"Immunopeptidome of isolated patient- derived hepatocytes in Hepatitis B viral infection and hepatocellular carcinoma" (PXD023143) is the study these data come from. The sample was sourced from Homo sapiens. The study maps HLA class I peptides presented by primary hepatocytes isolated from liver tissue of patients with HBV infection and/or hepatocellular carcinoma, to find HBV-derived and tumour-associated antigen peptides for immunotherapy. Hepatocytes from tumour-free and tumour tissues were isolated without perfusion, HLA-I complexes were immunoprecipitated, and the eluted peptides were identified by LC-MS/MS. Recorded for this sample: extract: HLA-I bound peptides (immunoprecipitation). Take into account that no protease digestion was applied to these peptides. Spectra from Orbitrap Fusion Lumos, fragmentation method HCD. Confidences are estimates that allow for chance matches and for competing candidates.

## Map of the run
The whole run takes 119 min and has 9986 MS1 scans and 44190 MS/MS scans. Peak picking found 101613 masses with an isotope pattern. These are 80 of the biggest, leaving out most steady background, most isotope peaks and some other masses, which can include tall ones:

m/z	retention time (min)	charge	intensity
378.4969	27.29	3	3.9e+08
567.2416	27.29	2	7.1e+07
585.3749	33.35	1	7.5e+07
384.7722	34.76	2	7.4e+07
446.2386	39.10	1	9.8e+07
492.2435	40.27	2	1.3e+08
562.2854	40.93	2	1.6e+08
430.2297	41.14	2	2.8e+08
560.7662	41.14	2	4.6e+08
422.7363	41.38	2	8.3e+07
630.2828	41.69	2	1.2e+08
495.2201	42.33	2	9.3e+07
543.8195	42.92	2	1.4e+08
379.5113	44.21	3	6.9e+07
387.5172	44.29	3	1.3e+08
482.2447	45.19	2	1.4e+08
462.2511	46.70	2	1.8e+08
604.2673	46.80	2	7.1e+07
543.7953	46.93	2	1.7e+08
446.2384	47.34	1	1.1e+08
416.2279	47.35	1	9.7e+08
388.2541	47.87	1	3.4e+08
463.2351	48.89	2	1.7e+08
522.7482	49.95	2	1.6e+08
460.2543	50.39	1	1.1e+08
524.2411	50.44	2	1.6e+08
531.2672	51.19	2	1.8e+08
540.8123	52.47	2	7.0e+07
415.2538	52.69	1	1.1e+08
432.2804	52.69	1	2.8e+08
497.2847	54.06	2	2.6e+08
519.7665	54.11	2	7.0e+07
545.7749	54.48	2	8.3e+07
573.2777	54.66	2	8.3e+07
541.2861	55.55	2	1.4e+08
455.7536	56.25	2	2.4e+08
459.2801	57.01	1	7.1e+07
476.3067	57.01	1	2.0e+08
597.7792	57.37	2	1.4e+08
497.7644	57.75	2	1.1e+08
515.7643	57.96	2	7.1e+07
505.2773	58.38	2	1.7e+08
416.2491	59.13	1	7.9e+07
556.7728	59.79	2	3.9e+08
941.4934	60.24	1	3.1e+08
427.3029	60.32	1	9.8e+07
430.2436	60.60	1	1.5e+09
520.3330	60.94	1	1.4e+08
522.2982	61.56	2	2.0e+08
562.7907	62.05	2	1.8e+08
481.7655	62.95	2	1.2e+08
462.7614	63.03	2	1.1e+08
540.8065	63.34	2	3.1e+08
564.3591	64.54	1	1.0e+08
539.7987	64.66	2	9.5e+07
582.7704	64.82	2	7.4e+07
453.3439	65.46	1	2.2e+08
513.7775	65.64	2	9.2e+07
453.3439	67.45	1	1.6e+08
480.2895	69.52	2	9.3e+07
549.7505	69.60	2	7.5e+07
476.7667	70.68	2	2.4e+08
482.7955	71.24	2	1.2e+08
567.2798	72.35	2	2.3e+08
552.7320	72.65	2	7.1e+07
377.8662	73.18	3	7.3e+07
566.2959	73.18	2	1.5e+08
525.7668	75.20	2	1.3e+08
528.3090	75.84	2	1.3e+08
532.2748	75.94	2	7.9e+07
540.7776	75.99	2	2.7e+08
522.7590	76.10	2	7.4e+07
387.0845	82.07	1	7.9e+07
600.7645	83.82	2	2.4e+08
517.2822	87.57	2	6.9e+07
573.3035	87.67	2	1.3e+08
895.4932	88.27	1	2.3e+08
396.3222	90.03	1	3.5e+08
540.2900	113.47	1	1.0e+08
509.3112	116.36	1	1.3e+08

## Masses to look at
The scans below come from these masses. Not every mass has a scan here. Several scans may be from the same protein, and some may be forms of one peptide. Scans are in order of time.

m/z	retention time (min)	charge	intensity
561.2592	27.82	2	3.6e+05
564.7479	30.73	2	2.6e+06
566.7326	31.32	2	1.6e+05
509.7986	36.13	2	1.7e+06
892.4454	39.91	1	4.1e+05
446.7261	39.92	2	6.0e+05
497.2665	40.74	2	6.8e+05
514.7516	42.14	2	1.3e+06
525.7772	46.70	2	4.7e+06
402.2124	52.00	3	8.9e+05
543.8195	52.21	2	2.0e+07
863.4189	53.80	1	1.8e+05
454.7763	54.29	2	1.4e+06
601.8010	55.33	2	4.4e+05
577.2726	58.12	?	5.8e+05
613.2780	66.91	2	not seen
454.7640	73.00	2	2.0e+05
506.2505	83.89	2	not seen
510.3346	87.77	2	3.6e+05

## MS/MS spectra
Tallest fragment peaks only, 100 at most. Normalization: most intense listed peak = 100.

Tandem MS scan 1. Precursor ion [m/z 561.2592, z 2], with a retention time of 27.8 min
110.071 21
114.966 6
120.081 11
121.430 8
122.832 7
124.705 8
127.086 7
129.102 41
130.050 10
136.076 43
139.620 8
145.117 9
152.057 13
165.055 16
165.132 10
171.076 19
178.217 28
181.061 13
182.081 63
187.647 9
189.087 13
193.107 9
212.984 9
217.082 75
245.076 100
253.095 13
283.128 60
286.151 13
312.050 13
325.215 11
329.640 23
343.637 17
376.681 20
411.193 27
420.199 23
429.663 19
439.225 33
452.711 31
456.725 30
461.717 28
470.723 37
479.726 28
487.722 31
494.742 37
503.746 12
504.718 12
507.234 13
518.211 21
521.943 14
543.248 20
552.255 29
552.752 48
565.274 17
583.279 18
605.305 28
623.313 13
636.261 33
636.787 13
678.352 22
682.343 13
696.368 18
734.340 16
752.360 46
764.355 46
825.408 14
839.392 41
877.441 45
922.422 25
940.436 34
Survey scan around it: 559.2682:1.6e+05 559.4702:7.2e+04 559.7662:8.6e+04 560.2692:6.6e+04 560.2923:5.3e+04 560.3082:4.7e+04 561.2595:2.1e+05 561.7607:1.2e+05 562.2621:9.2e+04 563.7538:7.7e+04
Assignments: 182.081 y1, 283.128 y2, 636.261 y5, 764.355 y6, 877.441 y7, 439.225 y7(2+), 503.746 y8(2+), 245.076 b2, 623.313 b5, 752.360 b6, 376.681 b6(2+), 839.392 b7, 420.199 b7(2+), 940.436 b8, 470.723 b8(2+), 494.742 y8-H2O(2+), 605.305 b5-H2O, 734.340 b6-H2O, 411.193 b7-H2O(2+), 922.422 b8-H2O, 461.717 b8-H2O(2+), 217.082 a2, 552.255 precursor-H2O(2+), 552.752 precursor-NH3(2+), 171.076 internal-ST-H2O, 189.087 internal-ST, 110.071 immonium H, 136.076 immonium Y
Best candidate: DELKHESTY
Estimated probability: 99%
Competing matches: none found

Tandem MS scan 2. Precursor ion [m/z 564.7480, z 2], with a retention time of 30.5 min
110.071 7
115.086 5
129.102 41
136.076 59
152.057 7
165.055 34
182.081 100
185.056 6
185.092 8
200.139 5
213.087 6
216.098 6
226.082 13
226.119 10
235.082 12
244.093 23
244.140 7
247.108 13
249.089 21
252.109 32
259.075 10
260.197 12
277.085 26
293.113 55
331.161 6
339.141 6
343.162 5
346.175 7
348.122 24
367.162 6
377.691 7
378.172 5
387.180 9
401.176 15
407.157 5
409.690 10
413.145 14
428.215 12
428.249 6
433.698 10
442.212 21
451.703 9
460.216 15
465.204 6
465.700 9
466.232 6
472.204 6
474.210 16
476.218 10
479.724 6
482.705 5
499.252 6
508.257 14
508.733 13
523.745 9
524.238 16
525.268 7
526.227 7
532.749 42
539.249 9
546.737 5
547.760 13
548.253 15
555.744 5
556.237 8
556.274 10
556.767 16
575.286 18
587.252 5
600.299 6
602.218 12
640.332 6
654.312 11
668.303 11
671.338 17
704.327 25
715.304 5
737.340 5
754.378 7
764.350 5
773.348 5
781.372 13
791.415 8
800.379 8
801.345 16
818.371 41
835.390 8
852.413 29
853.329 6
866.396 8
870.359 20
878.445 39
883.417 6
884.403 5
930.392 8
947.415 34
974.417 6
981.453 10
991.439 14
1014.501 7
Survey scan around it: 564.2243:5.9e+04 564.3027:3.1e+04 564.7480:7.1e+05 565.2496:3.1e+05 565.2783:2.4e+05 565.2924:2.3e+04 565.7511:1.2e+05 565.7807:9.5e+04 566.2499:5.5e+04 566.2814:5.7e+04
Assignments: 182.081 y1, 781.372 y6, 852.413 y7, 981.453 y8, 277.085 b2, 348.122 b3, 476.218 b4, 575.286 b5, 704.327 b6, 818.371 b7, 409.690 b7(2+), 947.415 b8, 474.210 b8(2+), 293.113 y2-H2O, 407.157 y3-H2O, 764.350 y6-NH3, 835.390 y7-NH3, 213.087 b2-CH4SO, 259.075 b2-H2O, 640.332 b6-CH4SO, 754.378 b7-CH4SO, 801.345 b7-NH3, 401.176 b7-NH3(2+), 883.417 b8-CH4SO, 930.392 b8-NH3, 465.204 b8-H2O(2+), 465.700 b8-NH3(2+), 249.089 a2, 532.749 precursor-CH4SO(2+), 555.744 precursor-H2O(2+), 556.237 precursor-NH3(2+), 200.139 internal-AK, 216.098 internal-EN-CO, 226.082 internal-EN-H2O, 244.093 internal-EN, 343.162 internal-VEN, 428.249 internal-EAKV, 472.204 internal-VENE, 136.076 immonium Y
Best candidate: M[+15.9949]EAKVENEY
Estimated probability: 99%
Competing matches: none found
Another precursor seems to contribute: NHSSIESDKI, charge 2, m/z 565.28; its peaks: 252.109 b2, 260.197 y2, 339.141 b3, 668.303 b6, 791.415 y7, 870.359 b8, 878.445 y8

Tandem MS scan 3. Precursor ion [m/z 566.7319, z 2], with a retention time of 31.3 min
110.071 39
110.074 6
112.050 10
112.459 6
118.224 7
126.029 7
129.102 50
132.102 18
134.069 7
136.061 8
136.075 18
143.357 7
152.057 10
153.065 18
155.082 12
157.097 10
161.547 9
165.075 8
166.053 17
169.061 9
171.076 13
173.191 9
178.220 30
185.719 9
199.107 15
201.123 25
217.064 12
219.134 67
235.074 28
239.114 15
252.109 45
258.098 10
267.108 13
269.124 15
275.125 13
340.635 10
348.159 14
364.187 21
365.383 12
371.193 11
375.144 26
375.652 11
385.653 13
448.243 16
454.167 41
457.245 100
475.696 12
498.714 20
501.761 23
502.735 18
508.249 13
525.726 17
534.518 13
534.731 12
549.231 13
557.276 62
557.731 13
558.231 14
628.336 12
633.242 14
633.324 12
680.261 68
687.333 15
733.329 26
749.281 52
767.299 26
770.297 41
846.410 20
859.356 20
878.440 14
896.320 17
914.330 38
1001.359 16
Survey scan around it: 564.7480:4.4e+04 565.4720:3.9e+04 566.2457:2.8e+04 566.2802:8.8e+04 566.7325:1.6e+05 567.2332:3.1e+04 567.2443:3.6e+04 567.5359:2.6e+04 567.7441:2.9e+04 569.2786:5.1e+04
Assignments: 132.102 y1, 219.134 y2, 252.109 b2, 454.167 b4, 680.261 b6, 340.635 b6(2+), 767.299 b7, 914.330 b8, 1001.359 b9, 201.123 y2-H2O, 348.159 y3-H2O, 267.108 b5-H2O(2+), 749.281 b7-H2O, 375.144 b7-H2O(2+), 896.320 b8-H2O, 534.731 precursor-CH4SO(2+), 557.731 precursor-H2O(2+), 110.071 immonium H, 558.231 precursor-H2O(2+)+i
Best candidate: NHSDPESM[+15.9949]SL
Estimated probability: 99%
Competing matches: none found

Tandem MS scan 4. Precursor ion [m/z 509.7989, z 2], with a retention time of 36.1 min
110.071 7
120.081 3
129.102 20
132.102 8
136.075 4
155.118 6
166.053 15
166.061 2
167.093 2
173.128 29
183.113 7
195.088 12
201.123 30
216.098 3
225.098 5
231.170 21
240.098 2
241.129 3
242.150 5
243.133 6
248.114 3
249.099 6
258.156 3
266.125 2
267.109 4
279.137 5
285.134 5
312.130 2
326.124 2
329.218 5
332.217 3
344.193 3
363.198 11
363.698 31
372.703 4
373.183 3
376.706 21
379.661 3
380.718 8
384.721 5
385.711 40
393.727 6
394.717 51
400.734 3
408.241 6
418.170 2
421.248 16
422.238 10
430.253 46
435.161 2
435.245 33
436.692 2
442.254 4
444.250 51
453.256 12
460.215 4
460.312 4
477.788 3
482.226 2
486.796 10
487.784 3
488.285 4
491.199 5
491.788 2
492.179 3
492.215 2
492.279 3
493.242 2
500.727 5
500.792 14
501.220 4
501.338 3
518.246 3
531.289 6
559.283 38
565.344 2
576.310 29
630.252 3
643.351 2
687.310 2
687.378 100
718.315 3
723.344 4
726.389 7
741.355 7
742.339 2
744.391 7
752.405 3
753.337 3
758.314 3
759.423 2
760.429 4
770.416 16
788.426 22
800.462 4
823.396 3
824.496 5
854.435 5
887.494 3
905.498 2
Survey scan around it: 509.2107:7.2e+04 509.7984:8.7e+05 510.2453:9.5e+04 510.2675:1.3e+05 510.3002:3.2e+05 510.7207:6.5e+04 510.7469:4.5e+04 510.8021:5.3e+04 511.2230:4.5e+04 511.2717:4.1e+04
Assignments: 132.102 y1, 231.170 y2, 332.217 y3, 460.312 y4, 258.156 b2, 373.183 b3, 460.215 b4, 559.283 b5, 687.378 b6, 344.193 b6(2+), 788.426 b7, 394.717 b7(2+), 887.494 b8, 444.250 b8(2+), 241.129 b2-NH3, 770.416 b7-H2O, 385.711 b7-H2O(2+), 435.245 b8-H2O(2+), 531.289 a5, 760.429 a7, 500.792 precursor-H2O(2+), 173.128 internal-TV-CO, 183.113 internal-TV-H2O, 201.123 internal-TV, 329.218 internal-VKT
Best candidate: TRDSVKTVL
Estimated probability: 99%
Competing matches: none found
Another precursor seems to contribute: GHSHVKLQL, charge 2, m/z 509.79; its peaks: 195.088 b2, 501.338 y4, 518.246 b5, 759.423 b7, 824.496 y7

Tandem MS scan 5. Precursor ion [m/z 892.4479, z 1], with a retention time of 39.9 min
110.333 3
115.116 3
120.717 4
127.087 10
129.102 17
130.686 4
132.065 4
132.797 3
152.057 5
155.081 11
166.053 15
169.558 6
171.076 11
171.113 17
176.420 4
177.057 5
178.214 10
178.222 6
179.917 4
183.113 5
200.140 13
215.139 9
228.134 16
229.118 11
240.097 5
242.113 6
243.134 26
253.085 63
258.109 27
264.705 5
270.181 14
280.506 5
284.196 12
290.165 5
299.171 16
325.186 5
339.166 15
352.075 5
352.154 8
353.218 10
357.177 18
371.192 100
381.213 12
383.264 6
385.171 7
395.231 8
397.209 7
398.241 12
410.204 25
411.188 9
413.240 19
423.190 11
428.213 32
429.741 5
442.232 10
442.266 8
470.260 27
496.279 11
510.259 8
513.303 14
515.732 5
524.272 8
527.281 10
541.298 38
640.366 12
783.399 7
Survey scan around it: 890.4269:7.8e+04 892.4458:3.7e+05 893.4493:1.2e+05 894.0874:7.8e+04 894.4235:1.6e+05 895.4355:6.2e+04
Assignments: 166.053 y1, 253.085 y2, 352.154 y3, 423.190 y4, 243.134 b2, 371.192 b3, 470.260 b4, 541.298 b5, 640.366 b6, 524.272 b5-NH3, 215.139 a2, 442.266 a4, 513.303 a5, 270.181 internal-VAV, 299.171 internal-QVA, 339.166 internal-EQV-H2O, 357.177 internal-EQV, 398.241 internal-QVAV, 428.213 internal-EQVA
Best candidate: IEQVAVSM[+15.9949]
Estimated probability: 99%
Competing matches: none found

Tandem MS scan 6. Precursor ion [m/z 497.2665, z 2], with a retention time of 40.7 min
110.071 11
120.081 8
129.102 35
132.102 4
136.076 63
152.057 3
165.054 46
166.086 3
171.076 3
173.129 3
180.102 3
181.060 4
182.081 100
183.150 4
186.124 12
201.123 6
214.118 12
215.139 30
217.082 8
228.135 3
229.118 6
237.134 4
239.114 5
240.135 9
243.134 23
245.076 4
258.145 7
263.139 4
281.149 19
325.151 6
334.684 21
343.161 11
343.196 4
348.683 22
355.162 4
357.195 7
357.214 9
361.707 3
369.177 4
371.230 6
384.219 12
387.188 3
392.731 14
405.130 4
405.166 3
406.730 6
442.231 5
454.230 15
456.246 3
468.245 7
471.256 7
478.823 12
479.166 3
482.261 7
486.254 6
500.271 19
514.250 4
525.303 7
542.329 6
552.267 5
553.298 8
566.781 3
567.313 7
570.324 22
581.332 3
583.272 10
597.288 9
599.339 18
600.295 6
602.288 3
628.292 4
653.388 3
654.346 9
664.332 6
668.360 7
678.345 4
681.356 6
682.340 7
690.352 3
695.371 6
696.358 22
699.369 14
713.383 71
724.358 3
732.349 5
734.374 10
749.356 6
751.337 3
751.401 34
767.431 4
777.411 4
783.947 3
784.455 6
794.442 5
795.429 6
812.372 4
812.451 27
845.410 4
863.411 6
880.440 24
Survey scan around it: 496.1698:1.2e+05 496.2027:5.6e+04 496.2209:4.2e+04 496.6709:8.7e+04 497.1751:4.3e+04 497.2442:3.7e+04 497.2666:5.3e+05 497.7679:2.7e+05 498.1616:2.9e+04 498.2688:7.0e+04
Assignments: 182.081 y1, 281.149 y2, 751.401 y6, 880.440 y7, 243.134 b2, 371.230 b3, 500.271 b4, 599.339 b5, 713.383 b6, 357.195 b6(2+), 812.451 b7, 406.730 b7(2+), 263.139 y2-H2O, 734.374 y6-NH3, 863.411 y7-NH3, 482.261 b4-H2O, 581.332 b5-H2O, 695.371 b6-H2O, 696.358 b6-NH3, 348.683 b6-NH3(2+), 794.442 b7-H2O, 795.429 b7-NH3, 215.139 a2, 784.455 a7, 186.124 internal-VN-CO, 201.123 internal-EV-CO, 214.118 internal-VN, 229.118 internal-EV, 240.135 internal-EK-H2O, 258.145 internal-EK, 325.151 internal-EVN-H2O, 343.161 internal-EVN, 357.214 internal-KEV, 369.177 internal-EKE-H2O, 387.188 internal-EKE, 442.231 internal-EVNV, 471.256 internal-KEVN, 486.254 internal-EKEV, 136.076 immonium Y
Best candidate: IEKEVNVY
Estimated probability: 99%
Competing matches: none found

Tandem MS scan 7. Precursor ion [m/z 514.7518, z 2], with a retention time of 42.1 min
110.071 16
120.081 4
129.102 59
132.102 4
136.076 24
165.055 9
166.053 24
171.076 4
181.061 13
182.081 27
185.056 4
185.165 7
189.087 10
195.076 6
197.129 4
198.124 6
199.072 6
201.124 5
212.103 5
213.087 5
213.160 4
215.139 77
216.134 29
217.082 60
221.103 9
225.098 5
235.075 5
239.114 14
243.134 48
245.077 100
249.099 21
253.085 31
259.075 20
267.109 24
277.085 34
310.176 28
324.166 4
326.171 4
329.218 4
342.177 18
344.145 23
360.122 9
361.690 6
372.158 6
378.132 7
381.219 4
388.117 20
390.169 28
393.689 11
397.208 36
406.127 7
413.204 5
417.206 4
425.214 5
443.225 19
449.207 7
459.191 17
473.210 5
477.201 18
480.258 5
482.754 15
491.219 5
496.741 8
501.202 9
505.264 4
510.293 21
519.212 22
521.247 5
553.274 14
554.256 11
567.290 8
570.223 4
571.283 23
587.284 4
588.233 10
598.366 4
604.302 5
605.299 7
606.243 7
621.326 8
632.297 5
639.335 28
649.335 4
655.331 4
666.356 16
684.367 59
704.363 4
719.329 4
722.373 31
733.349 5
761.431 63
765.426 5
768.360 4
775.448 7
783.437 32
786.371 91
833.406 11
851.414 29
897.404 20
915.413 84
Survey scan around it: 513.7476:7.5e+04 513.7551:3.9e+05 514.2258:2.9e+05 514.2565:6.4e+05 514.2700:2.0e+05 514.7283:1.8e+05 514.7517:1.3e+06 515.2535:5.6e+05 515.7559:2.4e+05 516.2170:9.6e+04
Assignments: 182.081 y1, 310.176 y2, 397.208 y3, 510.293 y4, 639.335 y5, 786.371 y6, 393.689 y6(2+), 915.413 y7, 243.134 b2, 390.169 b3, 519.212 b4, 632.297 b5, 719.329 b6, 621.326 y5-H2O, 722.373 y6-CH4SO, 768.360 y6-H2O, 361.690 y6-CH4SO(2+), 851.414 y7-CH4SO, 897.404 y7-H2O, 449.207 y7-H2O(2+), 326.171 b3-CH4SO, 372.158 b3-H2O, 501.202 b4-H2O, 655.331 b6-CH4SO, 215.139 a2, 491.219 a4, 604.302 a5, 482.754 precursor-CH4SO(2+), 329.218 internal-LSK, 388.117 internal-EM[+15.9949]E-H2O, 406.127 internal-EM[+15.9949]E, 477.201 internal-M[+15.9949]ELS, 136.076 immonium Y
Best candidate: IEM[+15.9949]ELSKY
Estimated probability: 99%
Competing matches: none found

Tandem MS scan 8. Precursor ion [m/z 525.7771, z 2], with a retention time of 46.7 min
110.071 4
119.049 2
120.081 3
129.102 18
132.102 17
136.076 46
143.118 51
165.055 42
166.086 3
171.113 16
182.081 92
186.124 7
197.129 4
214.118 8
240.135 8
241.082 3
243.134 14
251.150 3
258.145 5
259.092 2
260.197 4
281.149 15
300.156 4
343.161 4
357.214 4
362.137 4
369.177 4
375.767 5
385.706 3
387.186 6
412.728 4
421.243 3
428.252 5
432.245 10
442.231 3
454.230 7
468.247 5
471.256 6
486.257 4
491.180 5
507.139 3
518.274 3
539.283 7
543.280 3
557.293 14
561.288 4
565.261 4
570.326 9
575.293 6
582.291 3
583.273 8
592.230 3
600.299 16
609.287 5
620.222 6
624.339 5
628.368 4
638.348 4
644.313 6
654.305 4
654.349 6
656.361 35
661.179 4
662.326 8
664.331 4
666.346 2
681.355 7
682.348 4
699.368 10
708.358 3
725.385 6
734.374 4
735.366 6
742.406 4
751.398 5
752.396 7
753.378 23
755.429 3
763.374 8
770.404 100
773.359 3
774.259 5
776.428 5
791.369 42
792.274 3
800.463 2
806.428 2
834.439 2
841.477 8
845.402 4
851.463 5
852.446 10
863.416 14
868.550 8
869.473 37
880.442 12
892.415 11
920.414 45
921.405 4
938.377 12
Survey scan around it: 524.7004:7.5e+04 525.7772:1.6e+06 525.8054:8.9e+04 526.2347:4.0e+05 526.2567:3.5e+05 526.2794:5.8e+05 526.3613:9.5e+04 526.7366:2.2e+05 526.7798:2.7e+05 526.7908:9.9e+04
Against scan 6, the neutral mass is about 57.02 Da heavier. Recurring here: that scan's y1, y2, y6 and y7. Moved by the same mass: scan 6's b2 to 300.156 (b3 here), b3 to 428.252 (b4 here), b4 to 557.293 (b5 here), b5 to 656.361 (b6 here), b6 to 770.404 (b7 here).
Assignments: 182.081 y1, 281.149 y2, 751.398 y6, 880.442 y7, 171.113 b2, 300.156 b3, 428.252 b4, 557.293 b5, 656.361 b6, 770.404 b7, 385.706 b7(2+), 869.473 b8, 734.374 y6-NH3, 863.416 y7-NH3, 539.283 b5-H2O, 638.348 b6-H2O, 752.396 b7-H2O, 753.378 b7-NH3, 851.463 b8-H2O, 852.446 b8-NH3, 143.118 a2, 628.368 a6, 742.406 a7, 841.477 a8, 186.124 internal-VN-CO, 214.118 internal-VN, 240.135 internal-EK-H2O, 243.134 internal-IE, 258.145 internal-EK, 343.161 internal-EVN, 357.214 internal-KEV, 369.177 internal-EKE-H2O, 387.186 internal-EKE, 442.231 internal-EVNV, 471.256 internal-KEVN, 486.257 internal-EKEV, 136.076 immonium Y
Best candidate: GIEKEVNVY
Estimated probability: 99%
Competing matches: none found

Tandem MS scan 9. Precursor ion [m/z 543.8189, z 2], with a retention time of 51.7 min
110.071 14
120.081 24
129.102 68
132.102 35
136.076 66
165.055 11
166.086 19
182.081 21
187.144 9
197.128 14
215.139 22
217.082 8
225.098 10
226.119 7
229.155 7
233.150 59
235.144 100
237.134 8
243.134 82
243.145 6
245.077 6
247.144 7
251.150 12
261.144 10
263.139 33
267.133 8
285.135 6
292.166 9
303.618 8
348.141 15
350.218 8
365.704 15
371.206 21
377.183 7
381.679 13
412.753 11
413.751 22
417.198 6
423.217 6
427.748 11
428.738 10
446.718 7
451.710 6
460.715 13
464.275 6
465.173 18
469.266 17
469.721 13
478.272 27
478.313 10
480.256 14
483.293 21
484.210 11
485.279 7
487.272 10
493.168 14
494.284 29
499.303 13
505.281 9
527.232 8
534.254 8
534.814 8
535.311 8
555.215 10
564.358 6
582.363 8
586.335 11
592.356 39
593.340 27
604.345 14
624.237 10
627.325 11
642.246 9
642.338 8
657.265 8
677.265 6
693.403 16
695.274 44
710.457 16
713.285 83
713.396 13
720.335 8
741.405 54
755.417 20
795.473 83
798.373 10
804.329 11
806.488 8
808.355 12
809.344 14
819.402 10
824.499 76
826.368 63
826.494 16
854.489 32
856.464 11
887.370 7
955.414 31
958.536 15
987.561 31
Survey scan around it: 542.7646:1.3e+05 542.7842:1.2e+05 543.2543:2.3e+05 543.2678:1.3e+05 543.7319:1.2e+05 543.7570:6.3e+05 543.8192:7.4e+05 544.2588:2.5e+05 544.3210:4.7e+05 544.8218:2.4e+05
Assignments: 132.102 y1, 233.150 y2, 483.293 y4, 582.363 y5, 710.457 y6, 824.499 y7, 412.753 y7(2+), 987.561 y8, 494.284 y8(2+), 263.139 b2, 377.183 b3, 505.281 b4, 604.345 b5, 741.405 b6, 371.206 b6(2+), 854.489 b7, 427.748 b7(2+), 478.272 b8(2+), 215.139 y2-H2O, 806.488 y7-H2O, 485.279 y8-H2O(2+), 586.335 b5-H2O, 469.266 b8-H2O(2+), 235.144 a2, 826.494 a7, 534.814 precursor-H2O(2+), 535.311 precursor-NH3(2+), 350.218 internal-VHI, 478.313 internal-KVHI, 110.071 immonium H, 136.076 immonium Y
Best candidate: VYNKVHITL
Estimated probability: 99%
Competing matches: none found

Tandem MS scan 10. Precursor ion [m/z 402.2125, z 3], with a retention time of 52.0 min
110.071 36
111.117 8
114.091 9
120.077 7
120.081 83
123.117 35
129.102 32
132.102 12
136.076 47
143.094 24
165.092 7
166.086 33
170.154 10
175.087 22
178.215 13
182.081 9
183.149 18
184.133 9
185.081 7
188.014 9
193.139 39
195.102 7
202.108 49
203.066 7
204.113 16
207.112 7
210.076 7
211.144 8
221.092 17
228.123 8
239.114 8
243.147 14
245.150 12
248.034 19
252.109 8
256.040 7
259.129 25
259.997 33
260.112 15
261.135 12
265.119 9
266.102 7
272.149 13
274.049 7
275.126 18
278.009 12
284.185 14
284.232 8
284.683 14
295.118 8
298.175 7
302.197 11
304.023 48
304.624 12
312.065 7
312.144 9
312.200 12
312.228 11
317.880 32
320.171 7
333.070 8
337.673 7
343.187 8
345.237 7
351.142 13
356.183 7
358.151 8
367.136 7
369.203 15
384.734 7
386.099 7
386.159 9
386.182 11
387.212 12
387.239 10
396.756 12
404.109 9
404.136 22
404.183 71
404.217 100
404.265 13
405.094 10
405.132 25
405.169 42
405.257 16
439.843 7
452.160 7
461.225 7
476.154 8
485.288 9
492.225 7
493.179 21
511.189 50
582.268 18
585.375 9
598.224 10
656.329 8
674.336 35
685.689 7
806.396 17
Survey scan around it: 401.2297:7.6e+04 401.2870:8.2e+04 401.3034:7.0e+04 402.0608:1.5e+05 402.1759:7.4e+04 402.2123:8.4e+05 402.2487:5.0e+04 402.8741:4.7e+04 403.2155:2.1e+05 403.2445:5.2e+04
Assignments: none
Best candidate: no reliable match

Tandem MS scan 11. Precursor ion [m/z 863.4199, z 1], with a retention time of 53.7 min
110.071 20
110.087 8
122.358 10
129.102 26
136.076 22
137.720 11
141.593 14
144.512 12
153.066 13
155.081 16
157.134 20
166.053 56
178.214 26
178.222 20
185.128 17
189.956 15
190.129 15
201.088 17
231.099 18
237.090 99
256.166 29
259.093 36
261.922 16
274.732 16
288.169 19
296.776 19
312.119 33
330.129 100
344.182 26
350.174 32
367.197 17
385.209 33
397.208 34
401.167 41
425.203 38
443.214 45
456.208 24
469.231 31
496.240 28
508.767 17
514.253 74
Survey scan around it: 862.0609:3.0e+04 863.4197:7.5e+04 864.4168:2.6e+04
Assignments: 166.053 y1, 237.090 y2, 350.174 y3, 259.093 b2, 330.129 b3, 443.214 b4, 514.253 b5, 425.203 b4-H2O, 496.240 b5-H2O, 231.099 a2, 157.134 internal-AL-CO, 185.128 internal-AL, 201.088 internal-EA, 256.166 internal-ALA, 385.209 internal-EALA
Best candidate: EEALAIAM[+15.9949]
Estimated probability: 90%
Competing matches: EEAIAVTM, probability 5%
More than one peptide fits the precursor and some of the fragments.

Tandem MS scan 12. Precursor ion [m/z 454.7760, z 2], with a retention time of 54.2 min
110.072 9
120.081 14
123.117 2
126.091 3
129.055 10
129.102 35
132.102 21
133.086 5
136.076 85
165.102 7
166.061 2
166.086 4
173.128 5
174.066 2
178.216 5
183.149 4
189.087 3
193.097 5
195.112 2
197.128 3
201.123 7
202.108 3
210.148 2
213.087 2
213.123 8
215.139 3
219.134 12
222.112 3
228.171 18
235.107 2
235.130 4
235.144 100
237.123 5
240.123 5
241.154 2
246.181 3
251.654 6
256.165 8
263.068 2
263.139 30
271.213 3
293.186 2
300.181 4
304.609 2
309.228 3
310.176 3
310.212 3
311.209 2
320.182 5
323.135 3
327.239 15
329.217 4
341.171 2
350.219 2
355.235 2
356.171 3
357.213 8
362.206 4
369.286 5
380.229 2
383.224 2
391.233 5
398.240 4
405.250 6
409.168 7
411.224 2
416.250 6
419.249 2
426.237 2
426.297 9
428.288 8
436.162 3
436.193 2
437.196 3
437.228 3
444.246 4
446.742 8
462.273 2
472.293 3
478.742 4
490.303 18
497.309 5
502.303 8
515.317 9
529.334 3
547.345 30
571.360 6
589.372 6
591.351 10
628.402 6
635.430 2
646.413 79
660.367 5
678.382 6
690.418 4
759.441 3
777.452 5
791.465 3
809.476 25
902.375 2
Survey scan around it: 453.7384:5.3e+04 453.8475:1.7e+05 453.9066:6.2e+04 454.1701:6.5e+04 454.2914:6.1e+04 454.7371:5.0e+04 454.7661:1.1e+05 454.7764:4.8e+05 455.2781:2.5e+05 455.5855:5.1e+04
Assignments: 132.102 y1, 219.134 y2, 320.182 y3, 419.249 y4, 547.345 y5, 646.413 y6, 809.476 y7, 263.139 b2, 362.206 b3, 490.303 b4, 589.372 b5, 690.418 b6, 777.452 b7, 201.123 y2-H2O, 529.334 y5-H2O, 628.402 y6-H2O, 791.465 y7-H2O, 472.293 b4-H2O, 571.360 b5-H2O, 759.441 b7-H2O, 235.144 a2, 189.087 internal-TS, 228.171 internal-VK, 311.209 internal-KVT-H2O, 327.239 internal-VKV, 329.217 internal-KVT, 391.233 internal-YVK, 416.250 internal-KVTS, 428.288 internal-VKVT, 136.076 immonium Y
Best candidate: VYVKVTSI
Estimated probability: 99%
Competing matches: none found

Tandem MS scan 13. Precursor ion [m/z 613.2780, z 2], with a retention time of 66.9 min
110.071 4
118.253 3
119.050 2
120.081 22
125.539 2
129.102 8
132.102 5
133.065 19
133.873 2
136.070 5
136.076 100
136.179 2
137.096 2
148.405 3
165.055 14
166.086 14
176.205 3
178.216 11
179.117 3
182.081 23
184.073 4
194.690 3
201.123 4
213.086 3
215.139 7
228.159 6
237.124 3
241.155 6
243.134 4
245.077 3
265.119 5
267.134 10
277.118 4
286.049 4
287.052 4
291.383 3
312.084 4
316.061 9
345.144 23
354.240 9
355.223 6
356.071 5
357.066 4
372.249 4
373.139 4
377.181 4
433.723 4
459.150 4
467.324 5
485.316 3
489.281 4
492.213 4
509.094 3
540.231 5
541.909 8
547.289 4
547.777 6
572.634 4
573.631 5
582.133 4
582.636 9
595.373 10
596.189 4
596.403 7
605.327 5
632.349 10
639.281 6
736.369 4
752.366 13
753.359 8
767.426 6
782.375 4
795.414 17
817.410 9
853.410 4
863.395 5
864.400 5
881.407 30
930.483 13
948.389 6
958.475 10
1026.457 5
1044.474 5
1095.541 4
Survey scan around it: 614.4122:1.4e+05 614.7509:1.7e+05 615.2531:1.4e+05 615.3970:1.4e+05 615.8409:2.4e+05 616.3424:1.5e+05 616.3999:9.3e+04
Assignments: 182.081 y1, 345.144 y2, 492.213 b4, 639.281 b5, 752.366 b6, 881.407 b7, 1044.474 b8, 213.086 b2-CH4SO, 817.410 b7-CH4SO, 863.395 b7-H2O, 1026.457 b8-H2O, 853.410 a7, 120.081 immonium F, 136.076 immonium Y, 864.400 b7-H2O+i
Best candidate: M[+15.9949]EKSFLEYY
Estimated probability: 85%
Competing matches: none found

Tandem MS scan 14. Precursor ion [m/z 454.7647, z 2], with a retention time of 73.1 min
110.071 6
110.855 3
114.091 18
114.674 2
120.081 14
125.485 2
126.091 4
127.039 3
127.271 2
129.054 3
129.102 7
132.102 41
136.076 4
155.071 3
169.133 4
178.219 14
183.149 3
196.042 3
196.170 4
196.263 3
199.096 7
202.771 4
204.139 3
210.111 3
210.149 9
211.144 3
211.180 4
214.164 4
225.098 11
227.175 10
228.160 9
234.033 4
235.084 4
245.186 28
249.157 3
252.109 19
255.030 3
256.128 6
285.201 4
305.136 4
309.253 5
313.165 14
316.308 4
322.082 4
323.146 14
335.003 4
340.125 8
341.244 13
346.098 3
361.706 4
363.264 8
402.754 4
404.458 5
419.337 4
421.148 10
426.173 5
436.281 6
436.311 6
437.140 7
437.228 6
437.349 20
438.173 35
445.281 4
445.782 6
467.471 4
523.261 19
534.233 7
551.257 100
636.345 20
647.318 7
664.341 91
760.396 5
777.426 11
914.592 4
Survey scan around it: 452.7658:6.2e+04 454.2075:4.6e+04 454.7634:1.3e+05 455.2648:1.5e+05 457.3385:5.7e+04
Assignments: 132.102 y1, 245.186 y2, 252.109 b2, 323.146 b3, 438.173 b4, 551.257 b5, 664.341 b6, 777.426 b7, 114.091 y1-H2O, 227.175 y2-H2O, 235.084 b2-NH3, 305.136 b3-H2O, 421.148 b4-NH3, 534.233 b5-NH3, 647.318 b6-NH3, 760.396 b7-NH3, 523.261 a5, 636.345 a6, 110.071 immonium H
Best candidate: NHADILLI
Estimated probability: 99%
Competing matches: none found

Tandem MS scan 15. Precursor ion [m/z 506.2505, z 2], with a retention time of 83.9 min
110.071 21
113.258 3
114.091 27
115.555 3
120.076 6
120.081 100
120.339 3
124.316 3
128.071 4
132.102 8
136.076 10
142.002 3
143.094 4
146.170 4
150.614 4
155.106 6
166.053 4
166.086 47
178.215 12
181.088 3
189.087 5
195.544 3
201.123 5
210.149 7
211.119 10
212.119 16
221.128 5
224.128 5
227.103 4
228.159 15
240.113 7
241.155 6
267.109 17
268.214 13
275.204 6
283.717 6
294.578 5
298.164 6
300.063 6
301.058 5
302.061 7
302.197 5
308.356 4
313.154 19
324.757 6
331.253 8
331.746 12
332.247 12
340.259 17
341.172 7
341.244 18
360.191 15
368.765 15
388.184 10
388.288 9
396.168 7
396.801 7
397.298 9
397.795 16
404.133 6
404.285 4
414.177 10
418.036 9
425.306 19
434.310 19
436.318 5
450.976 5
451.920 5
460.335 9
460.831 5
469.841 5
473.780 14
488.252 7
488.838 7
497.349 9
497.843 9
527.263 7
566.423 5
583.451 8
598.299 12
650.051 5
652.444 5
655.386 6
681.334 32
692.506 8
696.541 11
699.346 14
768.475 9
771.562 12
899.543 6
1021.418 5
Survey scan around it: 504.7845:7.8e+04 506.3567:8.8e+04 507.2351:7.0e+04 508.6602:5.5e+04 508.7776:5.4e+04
Assignments: 166.086 y1, 313.154 y2, 267.109 b2, 414.177 b3, 527.263 b4, 598.299 b5, 699.346 b6, 396.168 b3-H2O, 681.334 b6-H2O, 341.172 b6-H2O(2+), 110.071 immonium H, 120.081 immonium F
Best candidate: HEFIATFF
Estimated probability: 99%
Competing matches: none found

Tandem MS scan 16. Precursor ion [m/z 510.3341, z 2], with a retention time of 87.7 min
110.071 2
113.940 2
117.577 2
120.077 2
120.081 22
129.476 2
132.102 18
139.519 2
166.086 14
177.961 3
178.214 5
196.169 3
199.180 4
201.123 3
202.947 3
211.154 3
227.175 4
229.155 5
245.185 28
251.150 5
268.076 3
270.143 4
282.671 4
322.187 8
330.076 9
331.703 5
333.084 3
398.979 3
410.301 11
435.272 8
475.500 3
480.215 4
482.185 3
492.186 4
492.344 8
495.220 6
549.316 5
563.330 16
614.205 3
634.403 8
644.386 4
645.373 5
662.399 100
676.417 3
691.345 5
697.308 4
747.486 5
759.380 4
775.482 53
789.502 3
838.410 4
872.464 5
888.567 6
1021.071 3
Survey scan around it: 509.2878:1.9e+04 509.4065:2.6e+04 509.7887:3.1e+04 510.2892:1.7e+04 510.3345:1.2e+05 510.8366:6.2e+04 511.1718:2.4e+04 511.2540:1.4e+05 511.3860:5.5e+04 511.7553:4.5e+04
Assignments: 132.102 y1, 245.185 y2, 251.150 b2, 322.187 b3, 435.272 b4, 563.330 b5, 662.399 b6, 331.703 b6(2+), 775.482 b7, 888.567 b8, 227.175 y2-H2O, 644.386 b6-H2O, 645.373 b6-NH3, 634.403 a6, 747.486 a7, 110.071 immonium H
Best candidate: LHALQVLLL
Estimated probability: 99%
Competing matches: none found

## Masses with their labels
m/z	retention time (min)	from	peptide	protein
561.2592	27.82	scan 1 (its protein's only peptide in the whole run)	DELKHESTY	GCFC2 (rests on one peptide)
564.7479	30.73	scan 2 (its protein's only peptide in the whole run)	M[+15.9949]EAKVENEY	PIK3AP1 (rests on one peptide)
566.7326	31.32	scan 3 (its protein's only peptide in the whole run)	NHSDPESM[+15.9949]SL	FNIP1 (rests on one peptide)
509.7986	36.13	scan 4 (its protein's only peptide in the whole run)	TRDSVKTVL	NUP188 (rests on one peptide)
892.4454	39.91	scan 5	IEQVAVSM[+15.9949]	PCBD1
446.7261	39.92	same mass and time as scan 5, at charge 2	IEQVAVSM[+15.9949]	PCBD1
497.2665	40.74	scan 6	IEKEVNVY	GIPC2
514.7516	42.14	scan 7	IEM[+15.9949]ELSKY	CCT7
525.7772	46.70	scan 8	GIEKEVNVY	GIPC2
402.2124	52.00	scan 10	unknown	-
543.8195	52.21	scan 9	VYNKVHITL	PCBD1
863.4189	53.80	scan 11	EEALAIAM[+15.9949]	MAP3K1
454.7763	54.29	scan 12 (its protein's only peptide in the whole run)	VYVKVTSI	HP (or a close relative) (rests on one peptide)
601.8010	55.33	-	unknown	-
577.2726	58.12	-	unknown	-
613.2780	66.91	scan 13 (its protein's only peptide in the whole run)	M[+15.9949]EKSFLEYY	UBE2Z (rests on one peptide)
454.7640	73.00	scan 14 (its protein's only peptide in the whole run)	NHADILLI	LSM12 (rests on one peptide)
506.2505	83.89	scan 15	HEFIATFF	PRKCD
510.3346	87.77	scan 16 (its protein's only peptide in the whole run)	LHALQVLLL	PPBP (rests on one peptide)

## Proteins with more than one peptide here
- Scans 5 and 9: 2 peptides of Pterin-4-alpha-carbinolamine dehydratase (PCBD1, P61457). These scans cover residues 69-77 and 96-103 of its 104 residues.
- Scans 6 and 8: 2 peptides of PDZ domain-containing protein GIPC2 (GIPC2, Q8TF65). These scans cover residues 113-121 of its 315 residues.